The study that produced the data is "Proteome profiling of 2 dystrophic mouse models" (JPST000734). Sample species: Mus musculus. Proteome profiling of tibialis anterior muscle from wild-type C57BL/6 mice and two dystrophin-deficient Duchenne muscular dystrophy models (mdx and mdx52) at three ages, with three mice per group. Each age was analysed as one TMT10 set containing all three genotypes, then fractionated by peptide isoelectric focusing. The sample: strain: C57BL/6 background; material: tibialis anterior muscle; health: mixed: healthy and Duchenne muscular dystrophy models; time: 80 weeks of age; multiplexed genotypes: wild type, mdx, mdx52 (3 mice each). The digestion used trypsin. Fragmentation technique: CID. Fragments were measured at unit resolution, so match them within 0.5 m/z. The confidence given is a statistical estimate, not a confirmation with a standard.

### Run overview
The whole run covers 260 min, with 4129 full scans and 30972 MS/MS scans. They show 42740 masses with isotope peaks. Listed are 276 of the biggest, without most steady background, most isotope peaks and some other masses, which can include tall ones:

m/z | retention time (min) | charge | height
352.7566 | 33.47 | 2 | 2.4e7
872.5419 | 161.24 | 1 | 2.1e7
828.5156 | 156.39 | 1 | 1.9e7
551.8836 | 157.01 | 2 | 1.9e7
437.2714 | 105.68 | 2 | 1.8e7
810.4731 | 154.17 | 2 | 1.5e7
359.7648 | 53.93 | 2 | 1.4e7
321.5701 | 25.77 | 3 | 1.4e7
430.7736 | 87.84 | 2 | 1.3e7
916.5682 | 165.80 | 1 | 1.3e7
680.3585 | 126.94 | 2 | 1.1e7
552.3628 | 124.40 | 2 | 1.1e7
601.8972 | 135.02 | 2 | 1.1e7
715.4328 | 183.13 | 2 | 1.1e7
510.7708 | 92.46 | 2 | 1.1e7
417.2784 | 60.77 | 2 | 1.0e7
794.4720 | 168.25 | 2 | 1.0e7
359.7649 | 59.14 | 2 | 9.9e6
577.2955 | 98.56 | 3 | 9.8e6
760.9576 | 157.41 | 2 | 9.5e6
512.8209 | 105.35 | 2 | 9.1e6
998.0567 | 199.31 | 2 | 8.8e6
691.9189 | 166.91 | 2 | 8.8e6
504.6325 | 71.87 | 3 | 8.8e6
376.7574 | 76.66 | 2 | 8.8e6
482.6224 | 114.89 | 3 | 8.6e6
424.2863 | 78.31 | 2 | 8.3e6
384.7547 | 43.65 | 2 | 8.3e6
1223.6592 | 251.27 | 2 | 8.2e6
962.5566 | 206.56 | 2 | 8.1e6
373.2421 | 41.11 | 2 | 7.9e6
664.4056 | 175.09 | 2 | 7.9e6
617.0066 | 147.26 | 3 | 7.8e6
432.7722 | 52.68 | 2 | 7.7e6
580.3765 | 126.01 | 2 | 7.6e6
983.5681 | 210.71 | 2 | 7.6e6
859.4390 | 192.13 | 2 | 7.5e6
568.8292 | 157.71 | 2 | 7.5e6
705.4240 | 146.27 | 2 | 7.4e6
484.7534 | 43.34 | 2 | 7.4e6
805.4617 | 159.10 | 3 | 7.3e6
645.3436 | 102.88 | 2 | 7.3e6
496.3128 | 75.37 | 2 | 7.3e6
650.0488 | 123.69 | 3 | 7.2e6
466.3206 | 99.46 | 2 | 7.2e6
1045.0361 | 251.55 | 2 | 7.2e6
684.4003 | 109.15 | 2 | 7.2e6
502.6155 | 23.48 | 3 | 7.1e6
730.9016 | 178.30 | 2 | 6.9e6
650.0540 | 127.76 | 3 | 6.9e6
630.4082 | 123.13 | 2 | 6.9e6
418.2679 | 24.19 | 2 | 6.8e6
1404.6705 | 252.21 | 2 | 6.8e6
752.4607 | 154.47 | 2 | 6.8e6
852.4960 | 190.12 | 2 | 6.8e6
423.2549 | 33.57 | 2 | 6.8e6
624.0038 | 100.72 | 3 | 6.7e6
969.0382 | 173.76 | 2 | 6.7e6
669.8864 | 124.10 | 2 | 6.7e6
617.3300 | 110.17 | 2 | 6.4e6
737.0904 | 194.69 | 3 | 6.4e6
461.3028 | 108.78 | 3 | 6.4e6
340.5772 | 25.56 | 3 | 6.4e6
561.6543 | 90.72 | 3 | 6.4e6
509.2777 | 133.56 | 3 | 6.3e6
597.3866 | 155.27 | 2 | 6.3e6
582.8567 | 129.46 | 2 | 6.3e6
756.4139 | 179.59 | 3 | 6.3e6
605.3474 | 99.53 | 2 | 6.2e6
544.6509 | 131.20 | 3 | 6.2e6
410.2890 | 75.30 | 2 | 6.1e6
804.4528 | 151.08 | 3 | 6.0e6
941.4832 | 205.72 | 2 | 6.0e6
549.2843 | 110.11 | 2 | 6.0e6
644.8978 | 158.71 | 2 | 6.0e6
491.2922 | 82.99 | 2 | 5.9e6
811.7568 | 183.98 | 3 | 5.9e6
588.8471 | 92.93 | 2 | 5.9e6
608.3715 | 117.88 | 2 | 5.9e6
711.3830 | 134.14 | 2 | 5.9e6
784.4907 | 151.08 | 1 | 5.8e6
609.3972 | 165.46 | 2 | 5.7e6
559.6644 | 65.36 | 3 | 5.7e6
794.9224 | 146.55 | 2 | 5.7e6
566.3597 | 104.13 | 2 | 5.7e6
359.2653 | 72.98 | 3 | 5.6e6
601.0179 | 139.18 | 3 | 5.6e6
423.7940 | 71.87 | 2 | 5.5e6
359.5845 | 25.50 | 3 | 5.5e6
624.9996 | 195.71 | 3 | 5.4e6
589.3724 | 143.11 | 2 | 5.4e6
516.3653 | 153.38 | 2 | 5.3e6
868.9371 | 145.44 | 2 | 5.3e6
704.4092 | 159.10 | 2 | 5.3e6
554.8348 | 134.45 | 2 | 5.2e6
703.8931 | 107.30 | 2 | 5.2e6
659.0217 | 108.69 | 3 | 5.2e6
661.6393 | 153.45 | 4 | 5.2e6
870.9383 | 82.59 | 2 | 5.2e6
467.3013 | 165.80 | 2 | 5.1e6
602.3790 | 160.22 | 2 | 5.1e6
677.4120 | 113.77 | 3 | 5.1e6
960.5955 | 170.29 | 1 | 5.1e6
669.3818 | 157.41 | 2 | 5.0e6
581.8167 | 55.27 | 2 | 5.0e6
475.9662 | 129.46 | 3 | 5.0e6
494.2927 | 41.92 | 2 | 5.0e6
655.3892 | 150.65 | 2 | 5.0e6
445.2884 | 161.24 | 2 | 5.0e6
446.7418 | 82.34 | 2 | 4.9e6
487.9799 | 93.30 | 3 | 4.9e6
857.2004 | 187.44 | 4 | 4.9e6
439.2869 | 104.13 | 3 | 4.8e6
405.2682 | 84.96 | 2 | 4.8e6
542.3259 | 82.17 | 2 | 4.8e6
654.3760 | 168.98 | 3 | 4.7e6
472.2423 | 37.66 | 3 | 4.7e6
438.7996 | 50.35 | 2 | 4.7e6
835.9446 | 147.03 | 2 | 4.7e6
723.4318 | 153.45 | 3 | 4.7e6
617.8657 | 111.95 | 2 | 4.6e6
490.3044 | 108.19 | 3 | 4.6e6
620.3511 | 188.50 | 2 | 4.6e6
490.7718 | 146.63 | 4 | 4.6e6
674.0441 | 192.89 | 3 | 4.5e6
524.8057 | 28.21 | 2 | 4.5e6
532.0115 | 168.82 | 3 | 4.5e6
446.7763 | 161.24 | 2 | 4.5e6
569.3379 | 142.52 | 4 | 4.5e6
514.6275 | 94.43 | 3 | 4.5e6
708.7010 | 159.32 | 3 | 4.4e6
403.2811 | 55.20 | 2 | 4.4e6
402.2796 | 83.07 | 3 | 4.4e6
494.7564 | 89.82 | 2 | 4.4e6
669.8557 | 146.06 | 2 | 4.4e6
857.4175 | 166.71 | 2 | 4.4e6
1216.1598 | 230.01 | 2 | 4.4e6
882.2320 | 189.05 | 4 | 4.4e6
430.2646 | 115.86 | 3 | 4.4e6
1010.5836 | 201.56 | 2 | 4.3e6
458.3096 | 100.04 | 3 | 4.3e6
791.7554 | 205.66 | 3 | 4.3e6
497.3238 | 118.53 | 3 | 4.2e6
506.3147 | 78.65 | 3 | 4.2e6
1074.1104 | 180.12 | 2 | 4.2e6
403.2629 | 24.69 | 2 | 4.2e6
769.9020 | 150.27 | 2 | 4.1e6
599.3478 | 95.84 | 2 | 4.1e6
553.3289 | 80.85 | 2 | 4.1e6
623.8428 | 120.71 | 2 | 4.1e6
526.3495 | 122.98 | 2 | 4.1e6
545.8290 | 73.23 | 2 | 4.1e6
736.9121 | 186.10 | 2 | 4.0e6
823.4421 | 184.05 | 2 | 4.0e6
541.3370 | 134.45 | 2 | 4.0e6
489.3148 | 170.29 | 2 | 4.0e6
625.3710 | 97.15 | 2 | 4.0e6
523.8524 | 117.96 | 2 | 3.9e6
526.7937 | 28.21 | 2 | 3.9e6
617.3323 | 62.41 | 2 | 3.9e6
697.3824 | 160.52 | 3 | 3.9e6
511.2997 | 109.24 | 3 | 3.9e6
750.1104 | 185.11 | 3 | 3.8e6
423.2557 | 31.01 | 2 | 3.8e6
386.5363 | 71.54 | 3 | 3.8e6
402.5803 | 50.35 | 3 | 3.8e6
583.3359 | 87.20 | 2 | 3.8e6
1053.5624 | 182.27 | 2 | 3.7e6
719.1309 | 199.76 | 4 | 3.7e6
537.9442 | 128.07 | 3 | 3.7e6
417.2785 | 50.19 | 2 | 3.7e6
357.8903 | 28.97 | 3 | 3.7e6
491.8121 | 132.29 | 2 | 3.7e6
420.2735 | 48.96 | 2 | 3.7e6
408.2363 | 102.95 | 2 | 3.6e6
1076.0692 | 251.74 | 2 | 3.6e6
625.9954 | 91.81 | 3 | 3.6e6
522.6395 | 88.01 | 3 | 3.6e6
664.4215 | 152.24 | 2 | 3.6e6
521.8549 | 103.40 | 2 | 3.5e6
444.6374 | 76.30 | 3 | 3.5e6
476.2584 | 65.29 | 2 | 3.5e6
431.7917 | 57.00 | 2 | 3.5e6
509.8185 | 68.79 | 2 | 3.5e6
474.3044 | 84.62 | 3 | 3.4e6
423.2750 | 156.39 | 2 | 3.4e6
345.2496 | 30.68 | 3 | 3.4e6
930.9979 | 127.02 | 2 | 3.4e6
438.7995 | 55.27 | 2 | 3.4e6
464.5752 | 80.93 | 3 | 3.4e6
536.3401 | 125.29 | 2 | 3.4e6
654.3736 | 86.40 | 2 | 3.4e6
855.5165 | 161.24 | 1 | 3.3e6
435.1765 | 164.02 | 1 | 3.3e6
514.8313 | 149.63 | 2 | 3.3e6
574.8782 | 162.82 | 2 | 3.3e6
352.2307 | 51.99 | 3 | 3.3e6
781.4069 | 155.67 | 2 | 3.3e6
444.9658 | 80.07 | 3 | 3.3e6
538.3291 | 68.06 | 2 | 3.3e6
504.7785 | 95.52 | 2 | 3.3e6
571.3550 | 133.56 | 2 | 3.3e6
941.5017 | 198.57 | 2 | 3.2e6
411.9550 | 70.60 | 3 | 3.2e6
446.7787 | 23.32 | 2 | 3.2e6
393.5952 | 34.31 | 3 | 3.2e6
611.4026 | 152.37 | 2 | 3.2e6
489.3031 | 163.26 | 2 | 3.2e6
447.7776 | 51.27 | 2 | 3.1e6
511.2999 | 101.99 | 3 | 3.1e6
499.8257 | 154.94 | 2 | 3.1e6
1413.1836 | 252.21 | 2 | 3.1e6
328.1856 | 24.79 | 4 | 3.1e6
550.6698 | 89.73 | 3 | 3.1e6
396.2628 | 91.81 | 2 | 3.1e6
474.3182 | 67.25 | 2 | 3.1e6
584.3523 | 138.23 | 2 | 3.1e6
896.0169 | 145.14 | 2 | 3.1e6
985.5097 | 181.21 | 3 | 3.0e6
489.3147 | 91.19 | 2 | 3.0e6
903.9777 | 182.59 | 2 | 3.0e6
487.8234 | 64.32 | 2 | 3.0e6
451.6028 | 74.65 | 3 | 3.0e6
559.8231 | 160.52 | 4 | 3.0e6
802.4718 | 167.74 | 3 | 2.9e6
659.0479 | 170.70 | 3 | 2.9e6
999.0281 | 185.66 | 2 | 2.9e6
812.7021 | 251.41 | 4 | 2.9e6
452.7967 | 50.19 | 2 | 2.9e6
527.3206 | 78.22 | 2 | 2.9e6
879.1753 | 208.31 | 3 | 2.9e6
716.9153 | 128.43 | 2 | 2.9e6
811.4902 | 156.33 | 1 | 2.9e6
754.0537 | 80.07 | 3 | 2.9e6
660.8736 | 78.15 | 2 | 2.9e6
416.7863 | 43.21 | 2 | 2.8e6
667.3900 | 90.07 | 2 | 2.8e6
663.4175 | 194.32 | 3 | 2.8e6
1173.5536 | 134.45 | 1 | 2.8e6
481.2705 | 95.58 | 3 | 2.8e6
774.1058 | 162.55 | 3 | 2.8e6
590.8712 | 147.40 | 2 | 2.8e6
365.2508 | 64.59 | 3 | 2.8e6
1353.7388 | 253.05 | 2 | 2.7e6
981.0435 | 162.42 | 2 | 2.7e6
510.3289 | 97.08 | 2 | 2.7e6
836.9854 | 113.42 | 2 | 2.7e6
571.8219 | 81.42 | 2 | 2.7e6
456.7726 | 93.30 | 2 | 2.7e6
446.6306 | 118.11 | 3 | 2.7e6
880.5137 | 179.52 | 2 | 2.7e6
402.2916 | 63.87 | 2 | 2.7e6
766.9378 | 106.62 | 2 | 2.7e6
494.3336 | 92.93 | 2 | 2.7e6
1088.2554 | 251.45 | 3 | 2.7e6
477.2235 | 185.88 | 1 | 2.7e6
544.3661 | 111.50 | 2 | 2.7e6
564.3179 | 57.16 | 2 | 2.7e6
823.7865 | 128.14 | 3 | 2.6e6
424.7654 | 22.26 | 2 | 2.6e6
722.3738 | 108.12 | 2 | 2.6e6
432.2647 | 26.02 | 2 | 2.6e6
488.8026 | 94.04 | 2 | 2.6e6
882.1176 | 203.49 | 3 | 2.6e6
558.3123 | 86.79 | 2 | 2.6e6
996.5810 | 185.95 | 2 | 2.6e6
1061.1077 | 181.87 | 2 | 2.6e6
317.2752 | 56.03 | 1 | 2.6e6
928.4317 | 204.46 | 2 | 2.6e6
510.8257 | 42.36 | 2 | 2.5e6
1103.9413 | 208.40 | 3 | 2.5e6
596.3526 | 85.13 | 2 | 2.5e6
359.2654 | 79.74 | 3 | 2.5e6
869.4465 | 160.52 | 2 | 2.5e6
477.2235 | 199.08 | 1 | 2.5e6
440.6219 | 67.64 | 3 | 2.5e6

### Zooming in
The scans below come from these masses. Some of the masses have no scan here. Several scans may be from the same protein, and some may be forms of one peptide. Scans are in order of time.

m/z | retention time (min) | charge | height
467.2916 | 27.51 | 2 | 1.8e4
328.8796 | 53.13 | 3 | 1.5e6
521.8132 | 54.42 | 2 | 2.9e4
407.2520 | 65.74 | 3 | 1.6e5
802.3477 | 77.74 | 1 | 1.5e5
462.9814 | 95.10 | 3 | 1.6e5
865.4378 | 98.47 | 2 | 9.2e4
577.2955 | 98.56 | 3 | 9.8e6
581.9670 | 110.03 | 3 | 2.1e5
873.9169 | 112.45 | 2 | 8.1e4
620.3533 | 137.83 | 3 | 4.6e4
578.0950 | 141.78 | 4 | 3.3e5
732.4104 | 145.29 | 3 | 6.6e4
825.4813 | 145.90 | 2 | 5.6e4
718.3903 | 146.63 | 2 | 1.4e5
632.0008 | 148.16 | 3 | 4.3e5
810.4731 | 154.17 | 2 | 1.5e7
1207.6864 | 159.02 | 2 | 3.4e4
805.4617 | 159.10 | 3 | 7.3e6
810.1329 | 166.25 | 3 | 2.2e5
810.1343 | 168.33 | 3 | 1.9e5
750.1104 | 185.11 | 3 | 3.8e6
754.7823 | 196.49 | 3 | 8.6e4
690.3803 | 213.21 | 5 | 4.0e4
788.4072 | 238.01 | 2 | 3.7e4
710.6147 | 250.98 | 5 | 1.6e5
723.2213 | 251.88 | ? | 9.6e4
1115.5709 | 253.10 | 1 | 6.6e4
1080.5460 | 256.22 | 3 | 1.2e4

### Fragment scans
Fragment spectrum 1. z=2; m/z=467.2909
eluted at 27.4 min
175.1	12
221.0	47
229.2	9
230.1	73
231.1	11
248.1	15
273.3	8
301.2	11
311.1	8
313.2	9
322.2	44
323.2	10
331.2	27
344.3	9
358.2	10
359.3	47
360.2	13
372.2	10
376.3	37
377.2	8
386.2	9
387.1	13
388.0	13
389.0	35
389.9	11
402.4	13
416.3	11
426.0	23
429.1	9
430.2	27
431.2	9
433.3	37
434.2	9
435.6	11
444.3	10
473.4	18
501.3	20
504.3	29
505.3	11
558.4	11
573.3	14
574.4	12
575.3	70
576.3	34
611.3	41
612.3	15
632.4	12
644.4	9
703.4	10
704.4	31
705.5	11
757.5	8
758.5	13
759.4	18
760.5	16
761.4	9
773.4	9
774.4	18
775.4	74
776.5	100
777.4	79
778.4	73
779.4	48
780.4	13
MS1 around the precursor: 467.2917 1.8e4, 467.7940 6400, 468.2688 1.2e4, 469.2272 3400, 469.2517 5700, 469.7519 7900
Candidate: unknown

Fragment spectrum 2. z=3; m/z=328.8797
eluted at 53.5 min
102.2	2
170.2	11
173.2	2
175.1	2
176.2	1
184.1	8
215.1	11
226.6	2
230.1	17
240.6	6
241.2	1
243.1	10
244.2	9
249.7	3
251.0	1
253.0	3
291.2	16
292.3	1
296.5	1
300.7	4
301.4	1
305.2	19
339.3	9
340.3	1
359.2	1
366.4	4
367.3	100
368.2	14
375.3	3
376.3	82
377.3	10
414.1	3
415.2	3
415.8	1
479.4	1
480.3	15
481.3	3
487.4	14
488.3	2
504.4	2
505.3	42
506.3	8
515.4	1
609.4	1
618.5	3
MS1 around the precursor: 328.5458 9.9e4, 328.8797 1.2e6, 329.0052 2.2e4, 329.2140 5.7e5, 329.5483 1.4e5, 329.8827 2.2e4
Candidate: not identified

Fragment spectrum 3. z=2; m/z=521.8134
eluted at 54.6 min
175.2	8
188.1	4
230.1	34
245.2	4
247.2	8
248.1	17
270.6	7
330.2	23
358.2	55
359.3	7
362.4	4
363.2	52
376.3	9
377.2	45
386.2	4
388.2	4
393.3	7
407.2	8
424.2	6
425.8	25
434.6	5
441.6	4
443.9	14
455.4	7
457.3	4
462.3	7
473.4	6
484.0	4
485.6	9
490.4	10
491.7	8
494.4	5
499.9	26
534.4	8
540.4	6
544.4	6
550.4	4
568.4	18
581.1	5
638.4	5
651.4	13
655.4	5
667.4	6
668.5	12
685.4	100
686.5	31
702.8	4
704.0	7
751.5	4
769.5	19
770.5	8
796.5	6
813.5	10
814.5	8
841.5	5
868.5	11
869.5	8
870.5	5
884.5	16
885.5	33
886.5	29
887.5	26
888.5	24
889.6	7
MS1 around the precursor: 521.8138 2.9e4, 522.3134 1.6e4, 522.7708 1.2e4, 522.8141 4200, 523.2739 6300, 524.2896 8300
Candidate: [+229.1629]-QPISNVR (confidence 0.99)
From: Small muscular protein (Smpx, Q9DC77)
Peaks accounted for: 685.4: y6, 358.2: b1, 686.5: y6 iso1, 330.2: a1, 769.5: b5, 568.4: b3, 868.5: b6, 869.5: b6 iso1, 770.5: b5 iso1, 175.2: y1, 455.4: b2, 359.3: b1 iso1, 667.4: y6-H2O, 540.4: a3, 655.4: b4, 638.4: b4-NH3, 550.4: b3-H2O, 457.3: y4-H2O, 388.2: y3, 751.5: b5-H2O

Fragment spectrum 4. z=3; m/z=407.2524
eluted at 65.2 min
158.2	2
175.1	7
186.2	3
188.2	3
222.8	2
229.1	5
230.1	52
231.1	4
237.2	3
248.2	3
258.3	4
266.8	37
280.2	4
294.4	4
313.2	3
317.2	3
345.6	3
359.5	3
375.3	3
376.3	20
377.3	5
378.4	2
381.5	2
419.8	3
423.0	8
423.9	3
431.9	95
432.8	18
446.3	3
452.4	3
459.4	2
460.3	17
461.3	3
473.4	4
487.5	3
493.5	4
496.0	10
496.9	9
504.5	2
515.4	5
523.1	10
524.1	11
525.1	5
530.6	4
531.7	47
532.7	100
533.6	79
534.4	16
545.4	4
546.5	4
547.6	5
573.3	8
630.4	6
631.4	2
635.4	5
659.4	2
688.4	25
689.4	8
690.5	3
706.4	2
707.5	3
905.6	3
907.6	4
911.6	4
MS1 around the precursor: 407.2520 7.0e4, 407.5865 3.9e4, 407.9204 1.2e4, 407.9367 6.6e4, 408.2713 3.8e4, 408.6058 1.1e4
Candidate: [+229.1629]-SGAGWK[+229.1629]R (confidence 0.85)
From: Golgb1 protein (Golgb1, B2RWW2)
Peaks accounted for: 532.7: y2, 266.8: y2^2, 688.4: b5, 523.1: b6^2, 689.4: b5 iso1, 175.1: y1, 452.4: y6^2, 317.2: b1

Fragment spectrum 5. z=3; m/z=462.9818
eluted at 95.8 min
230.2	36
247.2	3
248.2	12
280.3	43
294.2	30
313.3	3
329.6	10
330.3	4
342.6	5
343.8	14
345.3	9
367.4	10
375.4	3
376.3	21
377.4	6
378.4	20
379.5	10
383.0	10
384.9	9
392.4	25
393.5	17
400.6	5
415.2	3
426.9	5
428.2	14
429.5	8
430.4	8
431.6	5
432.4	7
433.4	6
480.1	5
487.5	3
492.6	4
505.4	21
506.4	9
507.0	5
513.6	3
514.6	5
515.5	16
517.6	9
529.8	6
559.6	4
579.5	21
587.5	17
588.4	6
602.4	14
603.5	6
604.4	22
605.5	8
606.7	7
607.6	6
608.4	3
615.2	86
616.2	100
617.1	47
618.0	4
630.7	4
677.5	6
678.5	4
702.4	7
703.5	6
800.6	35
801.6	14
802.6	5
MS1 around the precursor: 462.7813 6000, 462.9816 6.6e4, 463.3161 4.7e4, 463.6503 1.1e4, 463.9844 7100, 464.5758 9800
Candidate: [+229.1629]-K[+229.1629]GRGPGK[+229.1629] (confidence 0.85)
From: Microtubule-associated protein (Map4, A0A0G2JFH2)
Peaks accounted for: 800.6: b3 or y6, 294.2: y4^2 or b1^2, 376.3: y1, 587.5: b1 or y4, 429.5: b4^2, 377.4: y1 iso1

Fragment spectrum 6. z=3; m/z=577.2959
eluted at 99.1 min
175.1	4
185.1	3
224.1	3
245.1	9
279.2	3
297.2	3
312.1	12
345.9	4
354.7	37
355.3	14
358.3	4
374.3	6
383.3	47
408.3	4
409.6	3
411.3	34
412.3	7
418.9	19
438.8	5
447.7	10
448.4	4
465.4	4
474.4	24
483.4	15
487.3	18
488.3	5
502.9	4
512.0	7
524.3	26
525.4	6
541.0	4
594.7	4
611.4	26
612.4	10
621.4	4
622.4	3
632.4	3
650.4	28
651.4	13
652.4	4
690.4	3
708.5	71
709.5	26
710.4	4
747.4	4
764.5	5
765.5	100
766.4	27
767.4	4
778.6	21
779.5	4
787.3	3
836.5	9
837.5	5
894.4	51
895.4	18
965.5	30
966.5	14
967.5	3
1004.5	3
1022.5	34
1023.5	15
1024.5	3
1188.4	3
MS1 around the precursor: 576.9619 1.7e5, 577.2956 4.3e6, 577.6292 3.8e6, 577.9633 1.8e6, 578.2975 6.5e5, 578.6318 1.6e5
Candidate: [+229.1629]-QEYDEAGPSIVHR (confidence 0.99)
From: Actin, alpha skeletal muscle (Acta1, P68134) (or a close relative)
Peaks accounted for: 765.5: y7, 708.5: y6, 894.4: b5, 383.3: y7^2, 354.7: y6^2, 1022.5: b7, 411.3: y3, 965.5: y9 or b6, 650.4: b3, 766.4: y7 iso1, 709.5: y6 iso1, 611.4: y5, 524.3: y4, 474.4: b6-H2O^2 or y9-H2O^2, 778.6: b12^2, 418.9: y8^2, 487.3: b2, 895.4: b5 iso1, 483.4: y9^2 or b6^2, 1023.5: b7 iso1, 651.4: b3 iso1, 312.1: y2, 612.4: y5 iso1, 836.5: y8, 412.3: y3 iso1, 512.0: b7^2, 525.4: y4 iso1, 837.5: y8 iso1, 488.3: b2 iso1, 175.1: y1, 502.9: b7-H2O^2, 358.3: b1, 541.0: y10^2, 632.4: b3-H2O, 1004.5: b7-H2O, 690.4: y6-H2O

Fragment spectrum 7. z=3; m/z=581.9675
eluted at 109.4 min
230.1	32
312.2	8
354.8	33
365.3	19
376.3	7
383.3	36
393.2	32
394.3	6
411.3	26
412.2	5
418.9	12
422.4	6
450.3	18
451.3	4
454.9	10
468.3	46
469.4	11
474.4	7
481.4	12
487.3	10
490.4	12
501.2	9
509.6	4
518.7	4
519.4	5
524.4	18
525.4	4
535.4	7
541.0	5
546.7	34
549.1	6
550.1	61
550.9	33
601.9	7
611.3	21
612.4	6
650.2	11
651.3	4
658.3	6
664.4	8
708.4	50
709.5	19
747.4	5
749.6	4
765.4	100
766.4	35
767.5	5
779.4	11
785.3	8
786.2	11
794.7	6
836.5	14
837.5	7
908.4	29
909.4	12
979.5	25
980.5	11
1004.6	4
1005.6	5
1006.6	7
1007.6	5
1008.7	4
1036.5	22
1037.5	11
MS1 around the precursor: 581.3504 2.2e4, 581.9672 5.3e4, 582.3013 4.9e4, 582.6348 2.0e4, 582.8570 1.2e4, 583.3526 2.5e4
Against scan 6, this peptide measures about 14.01 Da heavier. Recurring here: scan 6's y5, y6, y6^2, y7, y7^2, y8, y8^2 and y10^2. Moved by the same mass, divided by the ion's charge: scan 6's b2 to 501.2, b3 to 664.4, b5 to 908.4, b7 to 1036.5, b7^2 to 518.7.
Candidate: [+229.1629]-QE[+14.0157]YDEAGPSIVHR (confidence 0.75); [+229.1629]-QEYD[+14.0157]EAGPSIVHR (confidence 0.10)
These differ only in where the modification sits.
From: Actin, alpha skeletal muscle (Acta1, P68134) (or a close relative)
Peaks accounted for, taking the likeliest candidate: 765.4: y7, 708.4: y6, 383.3: y7^2, 766.4: y7 iso1, 354.8: y6^2, 393.2: y3-H2O, 908.4: b5, 411.3: y3, 979.5: b6, 1036.5: b7, 611.3: y5, 709.5: y6 iso1, 524.4: y4, 836.5: y8, 909.4: b5 iso1, 481.4: b6-H2O^2, 418.9: y8^2, 490.4: b6^2, 980.5: b6 iso1, 1037.5: b7 iso1, 779.4: b4, 454.9: b5^2, 501.2: b2, 785.3: b12^2, 664.4: b3, 312.2: y2, 601.9: b9-H2O^2, 474.4: y9-H2O^2, 837.5: y8 iso1, 612.4: y5 iso1, 412.2: y3 iso1, 747.4: y7-H2O, 541.0: y10^2, 518.7: b7^2, 525.4: y4 iso1

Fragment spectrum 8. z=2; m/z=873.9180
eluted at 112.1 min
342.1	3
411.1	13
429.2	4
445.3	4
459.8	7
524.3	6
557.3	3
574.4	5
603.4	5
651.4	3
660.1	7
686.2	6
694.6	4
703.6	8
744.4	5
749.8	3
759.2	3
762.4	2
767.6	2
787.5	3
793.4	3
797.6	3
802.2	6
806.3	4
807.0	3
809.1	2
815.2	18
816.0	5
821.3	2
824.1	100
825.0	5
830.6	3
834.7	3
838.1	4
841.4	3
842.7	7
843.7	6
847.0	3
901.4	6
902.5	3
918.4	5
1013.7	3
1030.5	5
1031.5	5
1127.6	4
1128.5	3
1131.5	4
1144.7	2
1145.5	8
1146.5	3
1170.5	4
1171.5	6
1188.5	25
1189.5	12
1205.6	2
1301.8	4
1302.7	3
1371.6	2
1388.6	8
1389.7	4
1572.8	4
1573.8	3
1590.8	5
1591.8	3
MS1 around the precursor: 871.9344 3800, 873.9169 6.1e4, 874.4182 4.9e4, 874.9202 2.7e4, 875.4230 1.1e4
Candidate: no peptide assigned

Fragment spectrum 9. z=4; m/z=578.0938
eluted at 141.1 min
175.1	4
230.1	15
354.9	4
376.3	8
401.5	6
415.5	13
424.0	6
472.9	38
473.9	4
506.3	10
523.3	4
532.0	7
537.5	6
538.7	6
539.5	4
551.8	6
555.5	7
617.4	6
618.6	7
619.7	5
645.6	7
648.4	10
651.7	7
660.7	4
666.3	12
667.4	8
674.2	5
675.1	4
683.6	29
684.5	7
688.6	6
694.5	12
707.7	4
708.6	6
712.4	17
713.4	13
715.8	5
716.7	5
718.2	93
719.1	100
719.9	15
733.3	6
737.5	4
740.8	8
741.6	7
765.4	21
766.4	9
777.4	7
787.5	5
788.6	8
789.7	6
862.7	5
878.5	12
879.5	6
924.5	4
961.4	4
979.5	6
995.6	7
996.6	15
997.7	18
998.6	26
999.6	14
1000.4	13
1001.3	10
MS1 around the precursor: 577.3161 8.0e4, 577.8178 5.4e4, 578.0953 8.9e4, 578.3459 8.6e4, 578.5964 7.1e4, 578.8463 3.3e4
Candidate: [+229.1629]-K[+229.1629]LEDEC[+57.0215]TELK[+229.1629]K[+229.1629] (confidence 0.99)
From: Myosin-7B (Myh7b, A2AQP0)
Peaks accounted for: 472.9: b4^2, 683.6: y7^2, 415.5: b3^2, 376.3: y1, 617.4: b6^2

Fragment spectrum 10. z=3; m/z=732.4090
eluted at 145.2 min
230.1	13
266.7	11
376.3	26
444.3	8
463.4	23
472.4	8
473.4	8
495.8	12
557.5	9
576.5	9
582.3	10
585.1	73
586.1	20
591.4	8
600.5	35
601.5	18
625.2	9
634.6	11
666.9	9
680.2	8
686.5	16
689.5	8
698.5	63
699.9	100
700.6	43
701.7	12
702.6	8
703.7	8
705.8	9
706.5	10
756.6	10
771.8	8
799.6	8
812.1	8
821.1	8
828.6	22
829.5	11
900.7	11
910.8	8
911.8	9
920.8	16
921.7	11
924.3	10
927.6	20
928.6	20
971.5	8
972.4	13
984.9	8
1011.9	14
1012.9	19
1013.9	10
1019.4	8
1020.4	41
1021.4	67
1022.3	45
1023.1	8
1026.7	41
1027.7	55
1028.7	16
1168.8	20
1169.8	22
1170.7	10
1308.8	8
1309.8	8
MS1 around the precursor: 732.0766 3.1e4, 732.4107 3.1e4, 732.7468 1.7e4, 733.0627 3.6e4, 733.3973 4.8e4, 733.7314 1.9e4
Candidate: [+229.1629]-VGVVDEVVPEDQVHSK[+229.1629] picked at isotope +1 (confidence 0.70); [+229.1629]-VGVVDEVVPEDQ[+0.9840]VHSK[+229.1629] (confidence 0.15)
The extra dalton could be deamidation or an isotope peak.
From: Enoyl-CoA delta isomerase 1, mitochondrial (Eci1, P42125)
Peaks accounted for, taking the likeliest candidate: 585.1: y8^2, 1026.7: b8, 600.5: y3, 376.3: y1, 463.4: y2, 828.6: b6, 1168.8: y8, 927.6: b7, 601.5: y3 iso1, 829.5: b6 iso1, 634.6: y9^2

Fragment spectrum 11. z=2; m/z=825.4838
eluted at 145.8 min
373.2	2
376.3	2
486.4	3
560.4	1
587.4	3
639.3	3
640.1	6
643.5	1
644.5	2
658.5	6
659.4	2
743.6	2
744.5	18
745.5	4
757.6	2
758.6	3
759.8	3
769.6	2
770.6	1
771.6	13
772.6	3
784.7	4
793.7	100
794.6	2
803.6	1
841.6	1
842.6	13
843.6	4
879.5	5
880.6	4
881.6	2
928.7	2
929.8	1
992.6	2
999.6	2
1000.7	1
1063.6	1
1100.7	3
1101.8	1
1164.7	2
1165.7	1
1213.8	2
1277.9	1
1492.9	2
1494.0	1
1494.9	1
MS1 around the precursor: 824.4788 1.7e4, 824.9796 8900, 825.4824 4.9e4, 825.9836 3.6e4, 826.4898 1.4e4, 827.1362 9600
Candidate: [+229.1629]-E[+14.0157]ITALAPSTM[+15.9949]K[+229.1629] (confidence 0.80); [+229.1629]-E[+14.0157]ITALAP[+15.9949]STMK[+229.1629] (confidence 0.10)
These differ only in where the modification sits.
From: Actin, alpha skeletal muscle (Acta1, P68134) (or a close relative)
Peaks accounted for, taking the likeliest candidate: 771.6: b5, 842.6: b6, 658.5: b4, 879.5: y6, 880.6: y6 iso1, 843.6: b6 iso1, 486.4: b2, 772.6: b5 iso1, 639.3: y10^2, 587.4: b3, 1164.7: y9, 992.6: y7, 373.2: b1, 376.3: y1, 659.4: b4 iso1, 1165.7: y9 iso1

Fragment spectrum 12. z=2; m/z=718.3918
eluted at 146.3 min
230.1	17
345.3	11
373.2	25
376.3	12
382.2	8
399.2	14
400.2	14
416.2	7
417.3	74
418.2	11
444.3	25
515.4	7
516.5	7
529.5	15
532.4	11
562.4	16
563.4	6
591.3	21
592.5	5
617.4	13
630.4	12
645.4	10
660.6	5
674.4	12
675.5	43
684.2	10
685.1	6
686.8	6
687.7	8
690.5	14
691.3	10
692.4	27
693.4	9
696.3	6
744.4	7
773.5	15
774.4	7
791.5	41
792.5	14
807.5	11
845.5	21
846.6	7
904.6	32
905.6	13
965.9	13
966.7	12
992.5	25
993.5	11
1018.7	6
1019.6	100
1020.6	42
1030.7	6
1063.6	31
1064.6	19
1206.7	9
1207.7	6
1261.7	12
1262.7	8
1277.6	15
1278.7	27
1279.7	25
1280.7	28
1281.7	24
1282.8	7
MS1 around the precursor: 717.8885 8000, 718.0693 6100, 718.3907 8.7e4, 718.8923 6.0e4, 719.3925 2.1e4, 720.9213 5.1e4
Candidate: [+229.1629]-E[+14.0157]AFTVIDQNR (confidence 0.90)
From: Myosin regulatory light chain 11 (Myl11, P97457)
Peaks accounted for: 1019.6: b7, 417.3: y3, 1020.6: b7 iso1, 791.5: b5, 904.6: b6, 1063.6: y9, 692.4: b4, 444.3: b2, 373.2: b1, 992.5: y8, 845.5: y7, 591.3: b3, 1064.6: y9 iso1, 773.5: b5-H2O, 399.2: y3-H2O, 792.5: b5 iso1, 905.6: b6 iso1, 1261.7: b9, 674.4: b4-H2O, 993.5: y8 iso1, 418.2: y3 iso1, 345.3: a1, 532.4: y4 or y9^2, 645.4: y5, 693.4: b4 iso1, 1262.7: b9 iso1, 744.4: y6, 846.6: y7 iso1, 416.2: a2, 592.5: b3 iso1

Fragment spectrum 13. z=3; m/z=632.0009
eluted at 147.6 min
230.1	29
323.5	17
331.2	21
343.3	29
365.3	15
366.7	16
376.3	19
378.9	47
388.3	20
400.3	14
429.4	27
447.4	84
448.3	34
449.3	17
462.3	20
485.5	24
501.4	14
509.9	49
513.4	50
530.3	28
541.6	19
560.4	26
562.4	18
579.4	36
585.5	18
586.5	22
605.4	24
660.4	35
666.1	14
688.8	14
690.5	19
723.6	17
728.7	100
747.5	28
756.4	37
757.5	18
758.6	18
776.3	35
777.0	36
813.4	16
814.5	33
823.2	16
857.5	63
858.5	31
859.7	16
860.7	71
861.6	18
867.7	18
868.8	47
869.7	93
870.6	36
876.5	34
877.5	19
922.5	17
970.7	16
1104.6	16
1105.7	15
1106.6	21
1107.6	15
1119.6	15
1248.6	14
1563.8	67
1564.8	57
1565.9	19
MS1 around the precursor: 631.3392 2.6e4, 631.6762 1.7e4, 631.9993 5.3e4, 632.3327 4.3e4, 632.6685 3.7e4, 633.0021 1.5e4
Candidate: [+229.1629]-MEDLGENTTVLSSLR (confidence 0.90)
From: Mitotic spindle assembly checkpoint protein MAD1 (Mad1l1, Q9WTX8)
Peaks accounted for: 860.7: b14^2, 509.9: b7^2, 660.4: b10^2, 876.5: y8, 560.4: y10^2 or b8^2, 605.4: b3, 388.3: y7^2 or b5^2, 462.3: y4, 877.5: y8 iso1, 1119.6: y10 or b8

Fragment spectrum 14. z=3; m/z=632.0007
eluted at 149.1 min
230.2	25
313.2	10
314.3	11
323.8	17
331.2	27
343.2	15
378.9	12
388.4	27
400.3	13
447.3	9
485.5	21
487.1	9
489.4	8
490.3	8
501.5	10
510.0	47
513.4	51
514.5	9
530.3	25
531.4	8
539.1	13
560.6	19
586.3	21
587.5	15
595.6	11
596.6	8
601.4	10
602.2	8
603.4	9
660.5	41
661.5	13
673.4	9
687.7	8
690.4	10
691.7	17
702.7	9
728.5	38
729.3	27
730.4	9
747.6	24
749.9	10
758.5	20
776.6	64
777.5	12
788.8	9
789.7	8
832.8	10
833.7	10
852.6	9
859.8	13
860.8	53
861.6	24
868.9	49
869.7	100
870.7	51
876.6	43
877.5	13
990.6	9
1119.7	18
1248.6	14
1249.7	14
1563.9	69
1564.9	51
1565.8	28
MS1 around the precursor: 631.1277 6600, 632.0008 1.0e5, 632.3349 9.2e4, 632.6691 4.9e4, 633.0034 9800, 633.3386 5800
The same precursor as scan 13, but 2 min later. The peaks in common include that scan's b7^2, b10^2, b14^2 and y8.
Candidate: [+229.1629]-MEDLGENTTVLSSLR (confidence 0.65)
From: Mitotic spindle assembly checkpoint protein MAD1 (Mad1l1, Q9WTX8), if the peptide is right
Peaks accounted for: 860.8: b14^2, 510.0: b7^2, 876.6: y8, 660.5: b10^2, 388.4: y7^2, 560.6: y10^2 or b8^2, 1119.7: y10 or b8, 877.5: y8 iso1, 487.1: y9-H2O^2, 990.6: y9

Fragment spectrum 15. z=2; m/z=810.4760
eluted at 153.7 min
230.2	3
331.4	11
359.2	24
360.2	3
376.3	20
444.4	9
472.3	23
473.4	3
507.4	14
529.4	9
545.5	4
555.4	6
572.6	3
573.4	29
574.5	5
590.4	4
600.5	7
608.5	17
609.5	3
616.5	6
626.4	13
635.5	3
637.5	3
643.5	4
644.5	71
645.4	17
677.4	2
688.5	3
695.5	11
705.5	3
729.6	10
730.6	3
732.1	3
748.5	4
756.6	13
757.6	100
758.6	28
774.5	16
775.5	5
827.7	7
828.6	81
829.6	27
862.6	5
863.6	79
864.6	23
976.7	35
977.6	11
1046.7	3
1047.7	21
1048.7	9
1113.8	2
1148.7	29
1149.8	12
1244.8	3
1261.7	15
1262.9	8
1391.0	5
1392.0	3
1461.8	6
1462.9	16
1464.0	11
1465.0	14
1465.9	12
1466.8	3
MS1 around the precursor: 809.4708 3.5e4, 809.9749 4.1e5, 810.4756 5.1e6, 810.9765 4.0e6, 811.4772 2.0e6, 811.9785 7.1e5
Candidate: [+229.1629]-EITALAPSTMK[+229.1629] (confidence 0.99)
From: Actin, alpha skeletal muscle (Acta1, P68134) (or a close relative)
Peaks accounted for: 757.6: b5, 828.6: b6, 863.6: y6, 644.5: b4, 976.7: y7, 1148.7: y9, 573.4: b3, 758.6: b5 iso1, 829.6: b6 iso1, 359.2: b1, 864.6: y6 iso1, 472.3: b2, 1047.7: y8, 376.3: y1, 645.4: b4 iso1, 608.5: y3, 774.5: y5-H2O, 1261.7: y10, 507.4: y2, 626.4: b4-H2O, 1149.8: y9 iso1, 695.5: y4, 977.6: y7 iso1, 331.4: a1, 729.6: a5, 444.4: a2, 1048.7: y8 iso1, 1262.9: y10 iso1, 616.5: a4, 555.4: b3-H2O, 574.5: b3 iso1, 545.5: a3, 590.4: y3-H2O, 360.2: b1 iso1, 473.4: b2 iso1, 609.5: y3 iso1, 1113.8: b9, 677.4: y4-H2O

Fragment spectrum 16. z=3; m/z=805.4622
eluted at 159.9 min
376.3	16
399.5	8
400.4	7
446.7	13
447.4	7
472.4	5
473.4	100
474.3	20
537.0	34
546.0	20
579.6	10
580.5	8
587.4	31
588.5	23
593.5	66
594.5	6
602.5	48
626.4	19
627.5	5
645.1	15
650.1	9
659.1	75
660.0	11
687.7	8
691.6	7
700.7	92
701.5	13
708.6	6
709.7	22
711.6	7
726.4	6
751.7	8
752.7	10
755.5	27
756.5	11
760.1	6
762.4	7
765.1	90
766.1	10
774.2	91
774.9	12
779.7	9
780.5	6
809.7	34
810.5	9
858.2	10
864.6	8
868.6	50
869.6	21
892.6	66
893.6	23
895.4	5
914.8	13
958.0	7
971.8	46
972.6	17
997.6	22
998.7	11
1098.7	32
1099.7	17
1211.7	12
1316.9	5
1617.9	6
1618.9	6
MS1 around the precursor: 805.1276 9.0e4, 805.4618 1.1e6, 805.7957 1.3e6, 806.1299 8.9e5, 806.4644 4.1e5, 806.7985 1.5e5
Candidate: [+229.1629]-VAPEEHPTLLTEAPLNPK[+229.1629] (confidence 0.99)
From: Actin, alpha skeletal muscle (Acta1, P68134) (or a close relative)
Peaks accounted for: 473.4: y2, 700.7: y4 or b11-H2O^2, 774.2: b12^2, 765.1: b12-H2O^2, 659.1: b10^2, 892.6: b6, 593.5: b9-H2O^2, 868.6: y6, 602.5: b9^2, 971.8: b16^2, 809.7: b13^2, 1098.7: y8, 587.4: y3, 755.5: b5, 893.6: b6 iso1, 709.7: b11^2, 997.6: y7, 869.6: y6 iso1, 474.3: y2 iso1, 546.0: b8^2, 626.4: b4, 1099.7: y8 iso1, 376.3: y1, 446.7: b6^2, 914.8: b15^2, 1211.7: y9, 756.5: b5 iso1, 998.7: y7 iso1, 858.2: b14^2, 650.1: b10-H2O^2, 864.6: a6, 399.5: y5^2, 762.4: y12^2, 400.4: b2, 1617.9: b13, 1618.9: b13 iso1, 627.5: b4 iso1, 1316.9: b10

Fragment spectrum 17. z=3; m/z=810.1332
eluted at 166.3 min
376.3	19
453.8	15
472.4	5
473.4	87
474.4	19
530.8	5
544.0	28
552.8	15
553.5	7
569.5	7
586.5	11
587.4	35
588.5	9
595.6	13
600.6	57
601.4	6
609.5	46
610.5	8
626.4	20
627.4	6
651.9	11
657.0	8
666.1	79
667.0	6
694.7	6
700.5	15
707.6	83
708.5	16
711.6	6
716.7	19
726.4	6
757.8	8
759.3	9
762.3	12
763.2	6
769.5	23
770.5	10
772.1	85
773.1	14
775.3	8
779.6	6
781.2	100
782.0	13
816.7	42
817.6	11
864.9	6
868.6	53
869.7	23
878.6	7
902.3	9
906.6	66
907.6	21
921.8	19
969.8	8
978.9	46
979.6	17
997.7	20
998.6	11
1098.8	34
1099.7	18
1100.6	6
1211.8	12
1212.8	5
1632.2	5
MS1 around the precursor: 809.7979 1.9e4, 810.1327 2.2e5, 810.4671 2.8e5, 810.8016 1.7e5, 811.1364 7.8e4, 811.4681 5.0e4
Against scan 16, the neutral mass is about 14.01 Da heavier. Shared peaks include scan 16's y1, y2, y3, y6, y7, y8, y9 and y12^2. Moved by the same mass, divided by the ion's charge: scan 16's b5 to 769.5, b6 to 906.6, b6^2 to 453.8, b8^2 to 552.8, b9^2 to 609.5.
Candidate: [+229.1629]-VAPEE[+14.0157]HPTLLTEAPLNPK[+229.1629] (confidence 0.85)
From: Actin, alpha skeletal muscle (Acta1, P68134) (or a close relative)
Peaks accounted for: 781.2: b12^2, 473.4: y2, 772.1: b12-H2O^2, 707.6: b11-H2O^2, 666.1: b10^2, 906.6: b6, 600.6: b9-H2O^2, 868.6: y6, 978.9: b16^2, 609.5: b9^2, 816.7: b13^2, 587.4: y3, 1098.8: y8, 869.7: y6 iso1, 769.5: b5, 907.6: b6 iso1, 626.4: b4, 997.7: y7, 474.4: y2 iso1, 376.3: y1, 716.7: b11^2, 921.8: b15^2, 1099.7: y8 iso1, 453.8: b6^2, 552.8: b8^2, 700.5: y4, 1211.8: y9, 762.3: y12^2, 998.6: y7 iso1, 770.5: b5 iso1, 588.5: y3 iso1, 902.3: y14^2, 657.0: b10-H2O^2, 969.8: b16-H2O^2, 878.6: a6, 569.5: y3-H2O, 627.4: b4 iso1, 779.6: y5-H2O, 864.9: b14^2, 1212.8: y9 iso1

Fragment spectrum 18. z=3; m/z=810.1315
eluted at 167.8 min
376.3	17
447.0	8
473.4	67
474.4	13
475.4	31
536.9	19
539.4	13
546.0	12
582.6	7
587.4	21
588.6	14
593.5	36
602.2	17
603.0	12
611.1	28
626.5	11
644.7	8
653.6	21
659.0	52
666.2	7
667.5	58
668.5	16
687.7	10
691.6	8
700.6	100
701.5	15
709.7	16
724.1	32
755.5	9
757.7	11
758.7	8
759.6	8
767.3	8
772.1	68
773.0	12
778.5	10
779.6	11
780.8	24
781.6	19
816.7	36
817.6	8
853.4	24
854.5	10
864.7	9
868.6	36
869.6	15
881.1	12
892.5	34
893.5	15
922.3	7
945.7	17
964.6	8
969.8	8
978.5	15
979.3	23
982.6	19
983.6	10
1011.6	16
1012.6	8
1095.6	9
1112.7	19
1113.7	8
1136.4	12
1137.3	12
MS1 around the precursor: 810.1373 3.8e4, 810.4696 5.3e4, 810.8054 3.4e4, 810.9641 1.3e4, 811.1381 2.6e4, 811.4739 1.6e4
Same precursor as scan 17, but 2 min later. A modification may sit on another residue here, which would move the fragments between the two sites. Recurring here: scan 17's b4, b13^2, b16^2, y1, y2, y3 and y6.
Candidate: [+229.1629]-VAPEEHPTLLTE[+14.0157]APLNPK[+229.1629] (confidence 0.90)
From: Actin, alpha skeletal muscle (Acta1, P68134) (or a close relative)
Peaks accounted for: 700.6: y4 or b11-H2O^2, 772.1: b12-H2O^2, 473.4: y2, 659.0: b10^2, 868.6: y6, 593.5: b9-H2O^2, 816.7: b13^2, 892.5: b6, 587.4: y3, 1112.7: y8, 376.3: y1, 1011.6: y7, 709.7: b11^2, 893.5: b6 iso1, 869.6: y6 iso1, 978.5: b16^2, 474.4: y2 iso1, 546.0: b8^2, 626.5: b4, 779.6: y5-H2O, 755.5: b5, 1113.7: y8 iso1, 447.0: b6^2, 644.7: y15^3, 1012.6: y7 iso1

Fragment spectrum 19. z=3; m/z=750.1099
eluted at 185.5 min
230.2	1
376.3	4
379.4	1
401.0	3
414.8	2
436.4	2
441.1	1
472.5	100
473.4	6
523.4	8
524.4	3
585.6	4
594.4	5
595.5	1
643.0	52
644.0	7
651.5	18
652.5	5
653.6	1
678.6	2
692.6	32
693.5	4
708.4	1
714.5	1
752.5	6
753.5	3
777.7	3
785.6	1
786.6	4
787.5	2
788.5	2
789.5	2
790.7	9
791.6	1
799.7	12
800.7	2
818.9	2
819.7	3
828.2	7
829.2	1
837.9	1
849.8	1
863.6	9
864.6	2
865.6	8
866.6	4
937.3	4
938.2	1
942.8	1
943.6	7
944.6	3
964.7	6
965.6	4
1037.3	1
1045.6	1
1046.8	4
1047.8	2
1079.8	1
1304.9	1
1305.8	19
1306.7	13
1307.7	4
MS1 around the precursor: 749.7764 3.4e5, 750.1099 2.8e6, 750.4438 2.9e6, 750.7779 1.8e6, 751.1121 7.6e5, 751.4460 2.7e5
Candidate: [+229.1629]-LK[+229.1629]GADPEDVITGAFK[+229.1629] (confidence 0.99)
From: Myosin regulatory light chain 11 (Myl11, P97457)
Peaks accounted for: 472.5: b5^2, 643.0: b8^2, 692.6: b9^2, 1305.8: y10, 651.5: y4, 1306.7: y10 iso1, 799.7: b11^2, 863.6: b13^2, 790.7: b11-H2O^2, 523.4: y2, 865.6: y6, 943.6: b5, 828.2: b12^2, 752.5: y5, 964.7: y7, 652.5: y4 iso1, 594.4: y3, 866.6: y6 iso1, 376.3: y1, 965.6: y7 iso1, 585.6: b7^2, 937.3: b14^2, 753.5: y5 iso1, 524.4: y2 iso1, 595.5: y3 iso1

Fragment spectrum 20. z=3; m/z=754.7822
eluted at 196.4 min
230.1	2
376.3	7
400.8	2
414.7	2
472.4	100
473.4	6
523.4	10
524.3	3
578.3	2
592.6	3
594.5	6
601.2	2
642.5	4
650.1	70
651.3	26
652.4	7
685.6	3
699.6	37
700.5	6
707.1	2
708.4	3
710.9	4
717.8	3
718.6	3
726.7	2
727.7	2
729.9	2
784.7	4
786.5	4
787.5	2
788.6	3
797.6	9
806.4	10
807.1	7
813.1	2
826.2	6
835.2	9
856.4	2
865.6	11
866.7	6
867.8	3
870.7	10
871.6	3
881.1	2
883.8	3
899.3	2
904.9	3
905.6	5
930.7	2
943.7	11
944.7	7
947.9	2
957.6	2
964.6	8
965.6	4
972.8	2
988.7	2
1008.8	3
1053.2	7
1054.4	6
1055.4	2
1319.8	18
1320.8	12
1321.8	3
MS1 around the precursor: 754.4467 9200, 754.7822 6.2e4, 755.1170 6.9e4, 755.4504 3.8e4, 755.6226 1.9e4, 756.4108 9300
Against scan 19, the neutral mass is about 14.02 Da heavier. Shared peaks include that scan's b5, b5^2, y1, y2, y3, y6 and y7. Shifted by that mass, divided by the ion's charge: scan 19's b7^2 to 592.6, b8^2 to 650.1, b9^2 to 699.6, b11^2 to 806.4, b12^2 to 835.2.
Candidate: [+229.1629]-LK[+229.1629]GADPE[+14.0157]DVITGAFK[+229.1629] (confidence 0.80); [+229.1629]-LK[+229.1629]GADPED[+14.0157]VITGAFK[+229.1629] (confidence 0.05)
These differ only in where the modification sits.
From: Myosin regulatory light chain 11 (Myl11, P97457)
Peaks accounted for, taking the likeliest candidate: 472.4: b5^2, 650.1: b8^2, 699.6: b9^2, 1319.8: y10, 1320.8: y10 iso1, 865.6: y6, 943.7: b5, 870.7: b13^2, 523.4: y2, 806.4: b11^2, 835.2: b12^2, 797.6: b11-H2O^2, 964.6: y7, 944.7: b5 iso1, 376.3: y1, 594.5: y3, 866.7: y6 iso1, 965.6: y7 iso1, 524.3: y2 iso1, 592.6: b7^2

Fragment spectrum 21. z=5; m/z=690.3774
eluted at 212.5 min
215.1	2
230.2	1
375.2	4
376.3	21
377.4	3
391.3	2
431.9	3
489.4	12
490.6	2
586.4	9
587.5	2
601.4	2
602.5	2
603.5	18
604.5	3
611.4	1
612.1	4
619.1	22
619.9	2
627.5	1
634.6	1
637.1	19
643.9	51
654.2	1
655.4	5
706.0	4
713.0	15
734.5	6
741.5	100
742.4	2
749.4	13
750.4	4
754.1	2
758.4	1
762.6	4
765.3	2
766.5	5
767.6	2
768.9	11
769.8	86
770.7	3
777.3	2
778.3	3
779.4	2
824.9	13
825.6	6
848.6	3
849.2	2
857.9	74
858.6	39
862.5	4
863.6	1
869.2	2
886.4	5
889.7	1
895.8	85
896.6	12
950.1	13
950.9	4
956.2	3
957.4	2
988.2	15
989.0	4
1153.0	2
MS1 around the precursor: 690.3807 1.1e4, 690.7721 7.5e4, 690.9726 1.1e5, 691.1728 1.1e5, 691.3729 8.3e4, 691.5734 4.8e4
Candidate: [+229.1629]-GGIM[+15.9949]ASLYTSHPADSGLTLELSLEINRK[+229.1629] (confidence 0.90)
From: Coiled-coil domain-containing protein 186 (Ccdc186, Q8C9S4)
Peaks accounted for: 741.5: y4-H2O or y18^3, 895.8: b16^2, 857.9: y13^2, 858.6: y21^3 or b15-H2O^2, 376.3: y1, 950.1: y15-H2O^2, 586.4: b4-H2O, 734.5: a6, 766.5: b13^2, 377.4: y1 iso1, 587.5: b4-H2O iso1

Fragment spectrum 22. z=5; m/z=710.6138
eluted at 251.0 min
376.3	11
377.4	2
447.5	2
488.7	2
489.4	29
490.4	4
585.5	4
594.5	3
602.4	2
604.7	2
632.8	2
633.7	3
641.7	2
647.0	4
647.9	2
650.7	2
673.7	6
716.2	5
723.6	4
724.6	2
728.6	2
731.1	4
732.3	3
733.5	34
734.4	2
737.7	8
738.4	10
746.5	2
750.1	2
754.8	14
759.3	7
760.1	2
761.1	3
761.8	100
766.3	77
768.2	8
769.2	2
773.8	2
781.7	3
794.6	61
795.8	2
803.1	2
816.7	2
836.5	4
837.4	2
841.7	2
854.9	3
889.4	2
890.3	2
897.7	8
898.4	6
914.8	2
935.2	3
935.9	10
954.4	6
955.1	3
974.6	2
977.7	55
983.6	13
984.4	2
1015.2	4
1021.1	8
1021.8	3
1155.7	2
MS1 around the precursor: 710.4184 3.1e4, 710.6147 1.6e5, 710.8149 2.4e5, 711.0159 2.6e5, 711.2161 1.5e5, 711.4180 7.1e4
Candidate: none found

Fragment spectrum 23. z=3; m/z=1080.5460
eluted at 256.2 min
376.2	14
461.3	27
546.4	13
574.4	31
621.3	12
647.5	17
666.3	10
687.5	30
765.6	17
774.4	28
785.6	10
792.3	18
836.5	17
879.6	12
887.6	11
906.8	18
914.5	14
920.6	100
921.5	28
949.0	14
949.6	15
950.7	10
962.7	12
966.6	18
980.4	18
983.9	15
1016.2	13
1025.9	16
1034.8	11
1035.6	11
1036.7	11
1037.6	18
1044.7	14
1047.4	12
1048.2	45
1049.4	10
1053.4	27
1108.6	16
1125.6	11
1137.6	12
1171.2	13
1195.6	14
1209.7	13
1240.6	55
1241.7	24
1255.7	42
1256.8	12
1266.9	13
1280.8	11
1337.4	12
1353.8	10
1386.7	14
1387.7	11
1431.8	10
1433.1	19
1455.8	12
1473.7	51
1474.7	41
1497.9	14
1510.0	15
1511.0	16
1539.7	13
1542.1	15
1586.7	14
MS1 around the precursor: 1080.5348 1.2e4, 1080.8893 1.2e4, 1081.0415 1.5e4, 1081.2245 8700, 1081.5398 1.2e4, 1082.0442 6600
Candidate: none found

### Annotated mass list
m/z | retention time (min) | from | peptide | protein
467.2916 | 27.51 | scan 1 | unknown | -
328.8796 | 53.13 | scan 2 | unknown | -
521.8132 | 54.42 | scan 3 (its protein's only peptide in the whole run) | [+229.1629]-QPISNVR | Smpx (rests on one peptide)
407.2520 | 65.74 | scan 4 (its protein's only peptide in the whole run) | [+229.1629]-SGAGWK[+229.1629]R | Golgb1 (rests on one peptide)
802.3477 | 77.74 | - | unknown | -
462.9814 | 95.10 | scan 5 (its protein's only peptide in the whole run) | [+229.1629]-K[+229.1629]GRGPGK[+229.1629] | Map4 (rests on one peptide)
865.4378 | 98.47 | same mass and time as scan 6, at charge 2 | [+229.1629]-QEYDEAGPSIVHR | Acta1 (or a close relative)
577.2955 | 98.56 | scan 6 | [+229.1629]-QEYDEAGPSIVHR | Acta1 (or a close relative)
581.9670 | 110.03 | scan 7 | [+229.1629]-QE[+14.0157]YDEAGPSIVHR (site uncertain) | Acta1 (or a close relative)
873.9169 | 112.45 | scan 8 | unknown | -
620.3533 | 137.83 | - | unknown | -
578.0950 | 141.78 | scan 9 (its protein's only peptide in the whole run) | [+229.1629]-K[+229.1629]LEDEC[+57.0215]TELK[+229.1629]K[+229.1629] | Myh7b (rests on one peptide)
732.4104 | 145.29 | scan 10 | [+229.1629]-VGVVDEVVPEDQVHSK[+229.1629] picked at isotope +1 (uncertain) | Eci1
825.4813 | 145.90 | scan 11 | [+229.1629]-E[+14.0157]ITALAPSTM[+15.9949]K[+229.1629] (site uncertain) | Acta1 (or a close relative)
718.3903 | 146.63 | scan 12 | [+229.1629]-E[+14.0157]AFTVIDQNR | Myl11
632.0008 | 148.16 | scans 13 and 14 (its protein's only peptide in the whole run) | [+229.1629]-MEDLGENTTVLSSLR | Mad1l1 (rests on one peptide)
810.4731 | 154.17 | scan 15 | [+229.1629]-EITALAPSTMK[+229.1629] | Acta1 (or a close relative)
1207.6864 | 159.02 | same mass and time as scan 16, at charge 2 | [+229.1629]-VAPEEHPTLLTEAPLNPK[+229.1629] | Acta1 (or a close relative)
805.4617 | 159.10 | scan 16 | [+229.1629]-VAPEEHPTLLTEAPLNPK[+229.1629] | Acta1 (or a close relative)
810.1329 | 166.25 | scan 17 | [+229.1629]-VAPEE[+14.0157]HPTLLTEAPLNPK[+229.1629] | Acta1 (or a close relative)
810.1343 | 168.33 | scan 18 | [+229.1629]-VAPEEHPTLLTE[+14.0157]APLNPK[+229.1629] | Acta1 (or a close relative)
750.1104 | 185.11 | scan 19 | [+229.1629]-LK[+229.1629]GADPEDVITGAFK[+229.1629] | Myl11
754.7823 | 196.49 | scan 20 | [+229.1629]-LK[+229.1629]GADPE[+14.0157]DVITGAFK[+229.1629] (site uncertain) | Myl11
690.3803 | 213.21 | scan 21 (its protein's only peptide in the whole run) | [+229.1629]-GGIM[+15.9949]ASLYTSHPADSGLTLELSLEINRK[+229.1629] | Ccdc186 (rests on one peptide)
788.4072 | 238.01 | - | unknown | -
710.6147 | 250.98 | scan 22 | unknown | -
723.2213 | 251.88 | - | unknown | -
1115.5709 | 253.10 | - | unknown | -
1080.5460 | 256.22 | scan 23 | unknown | -

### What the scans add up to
- Scans 6, 7, 11, 15, 16, 17 and 18: 3 peptides of Actin, alpha skeletal muscle (Acta1, P68134). These scans cover residues 98-115, 318-328 and 362-374 of its 377 residues. Each could also come from a close relative.
- Scans 12, 19 and 20: 2 peptides of Myosin regulatory light chain 11 (Myl11, P97457). These scans cover residues 32-41 and 91-105 of its 169 residues.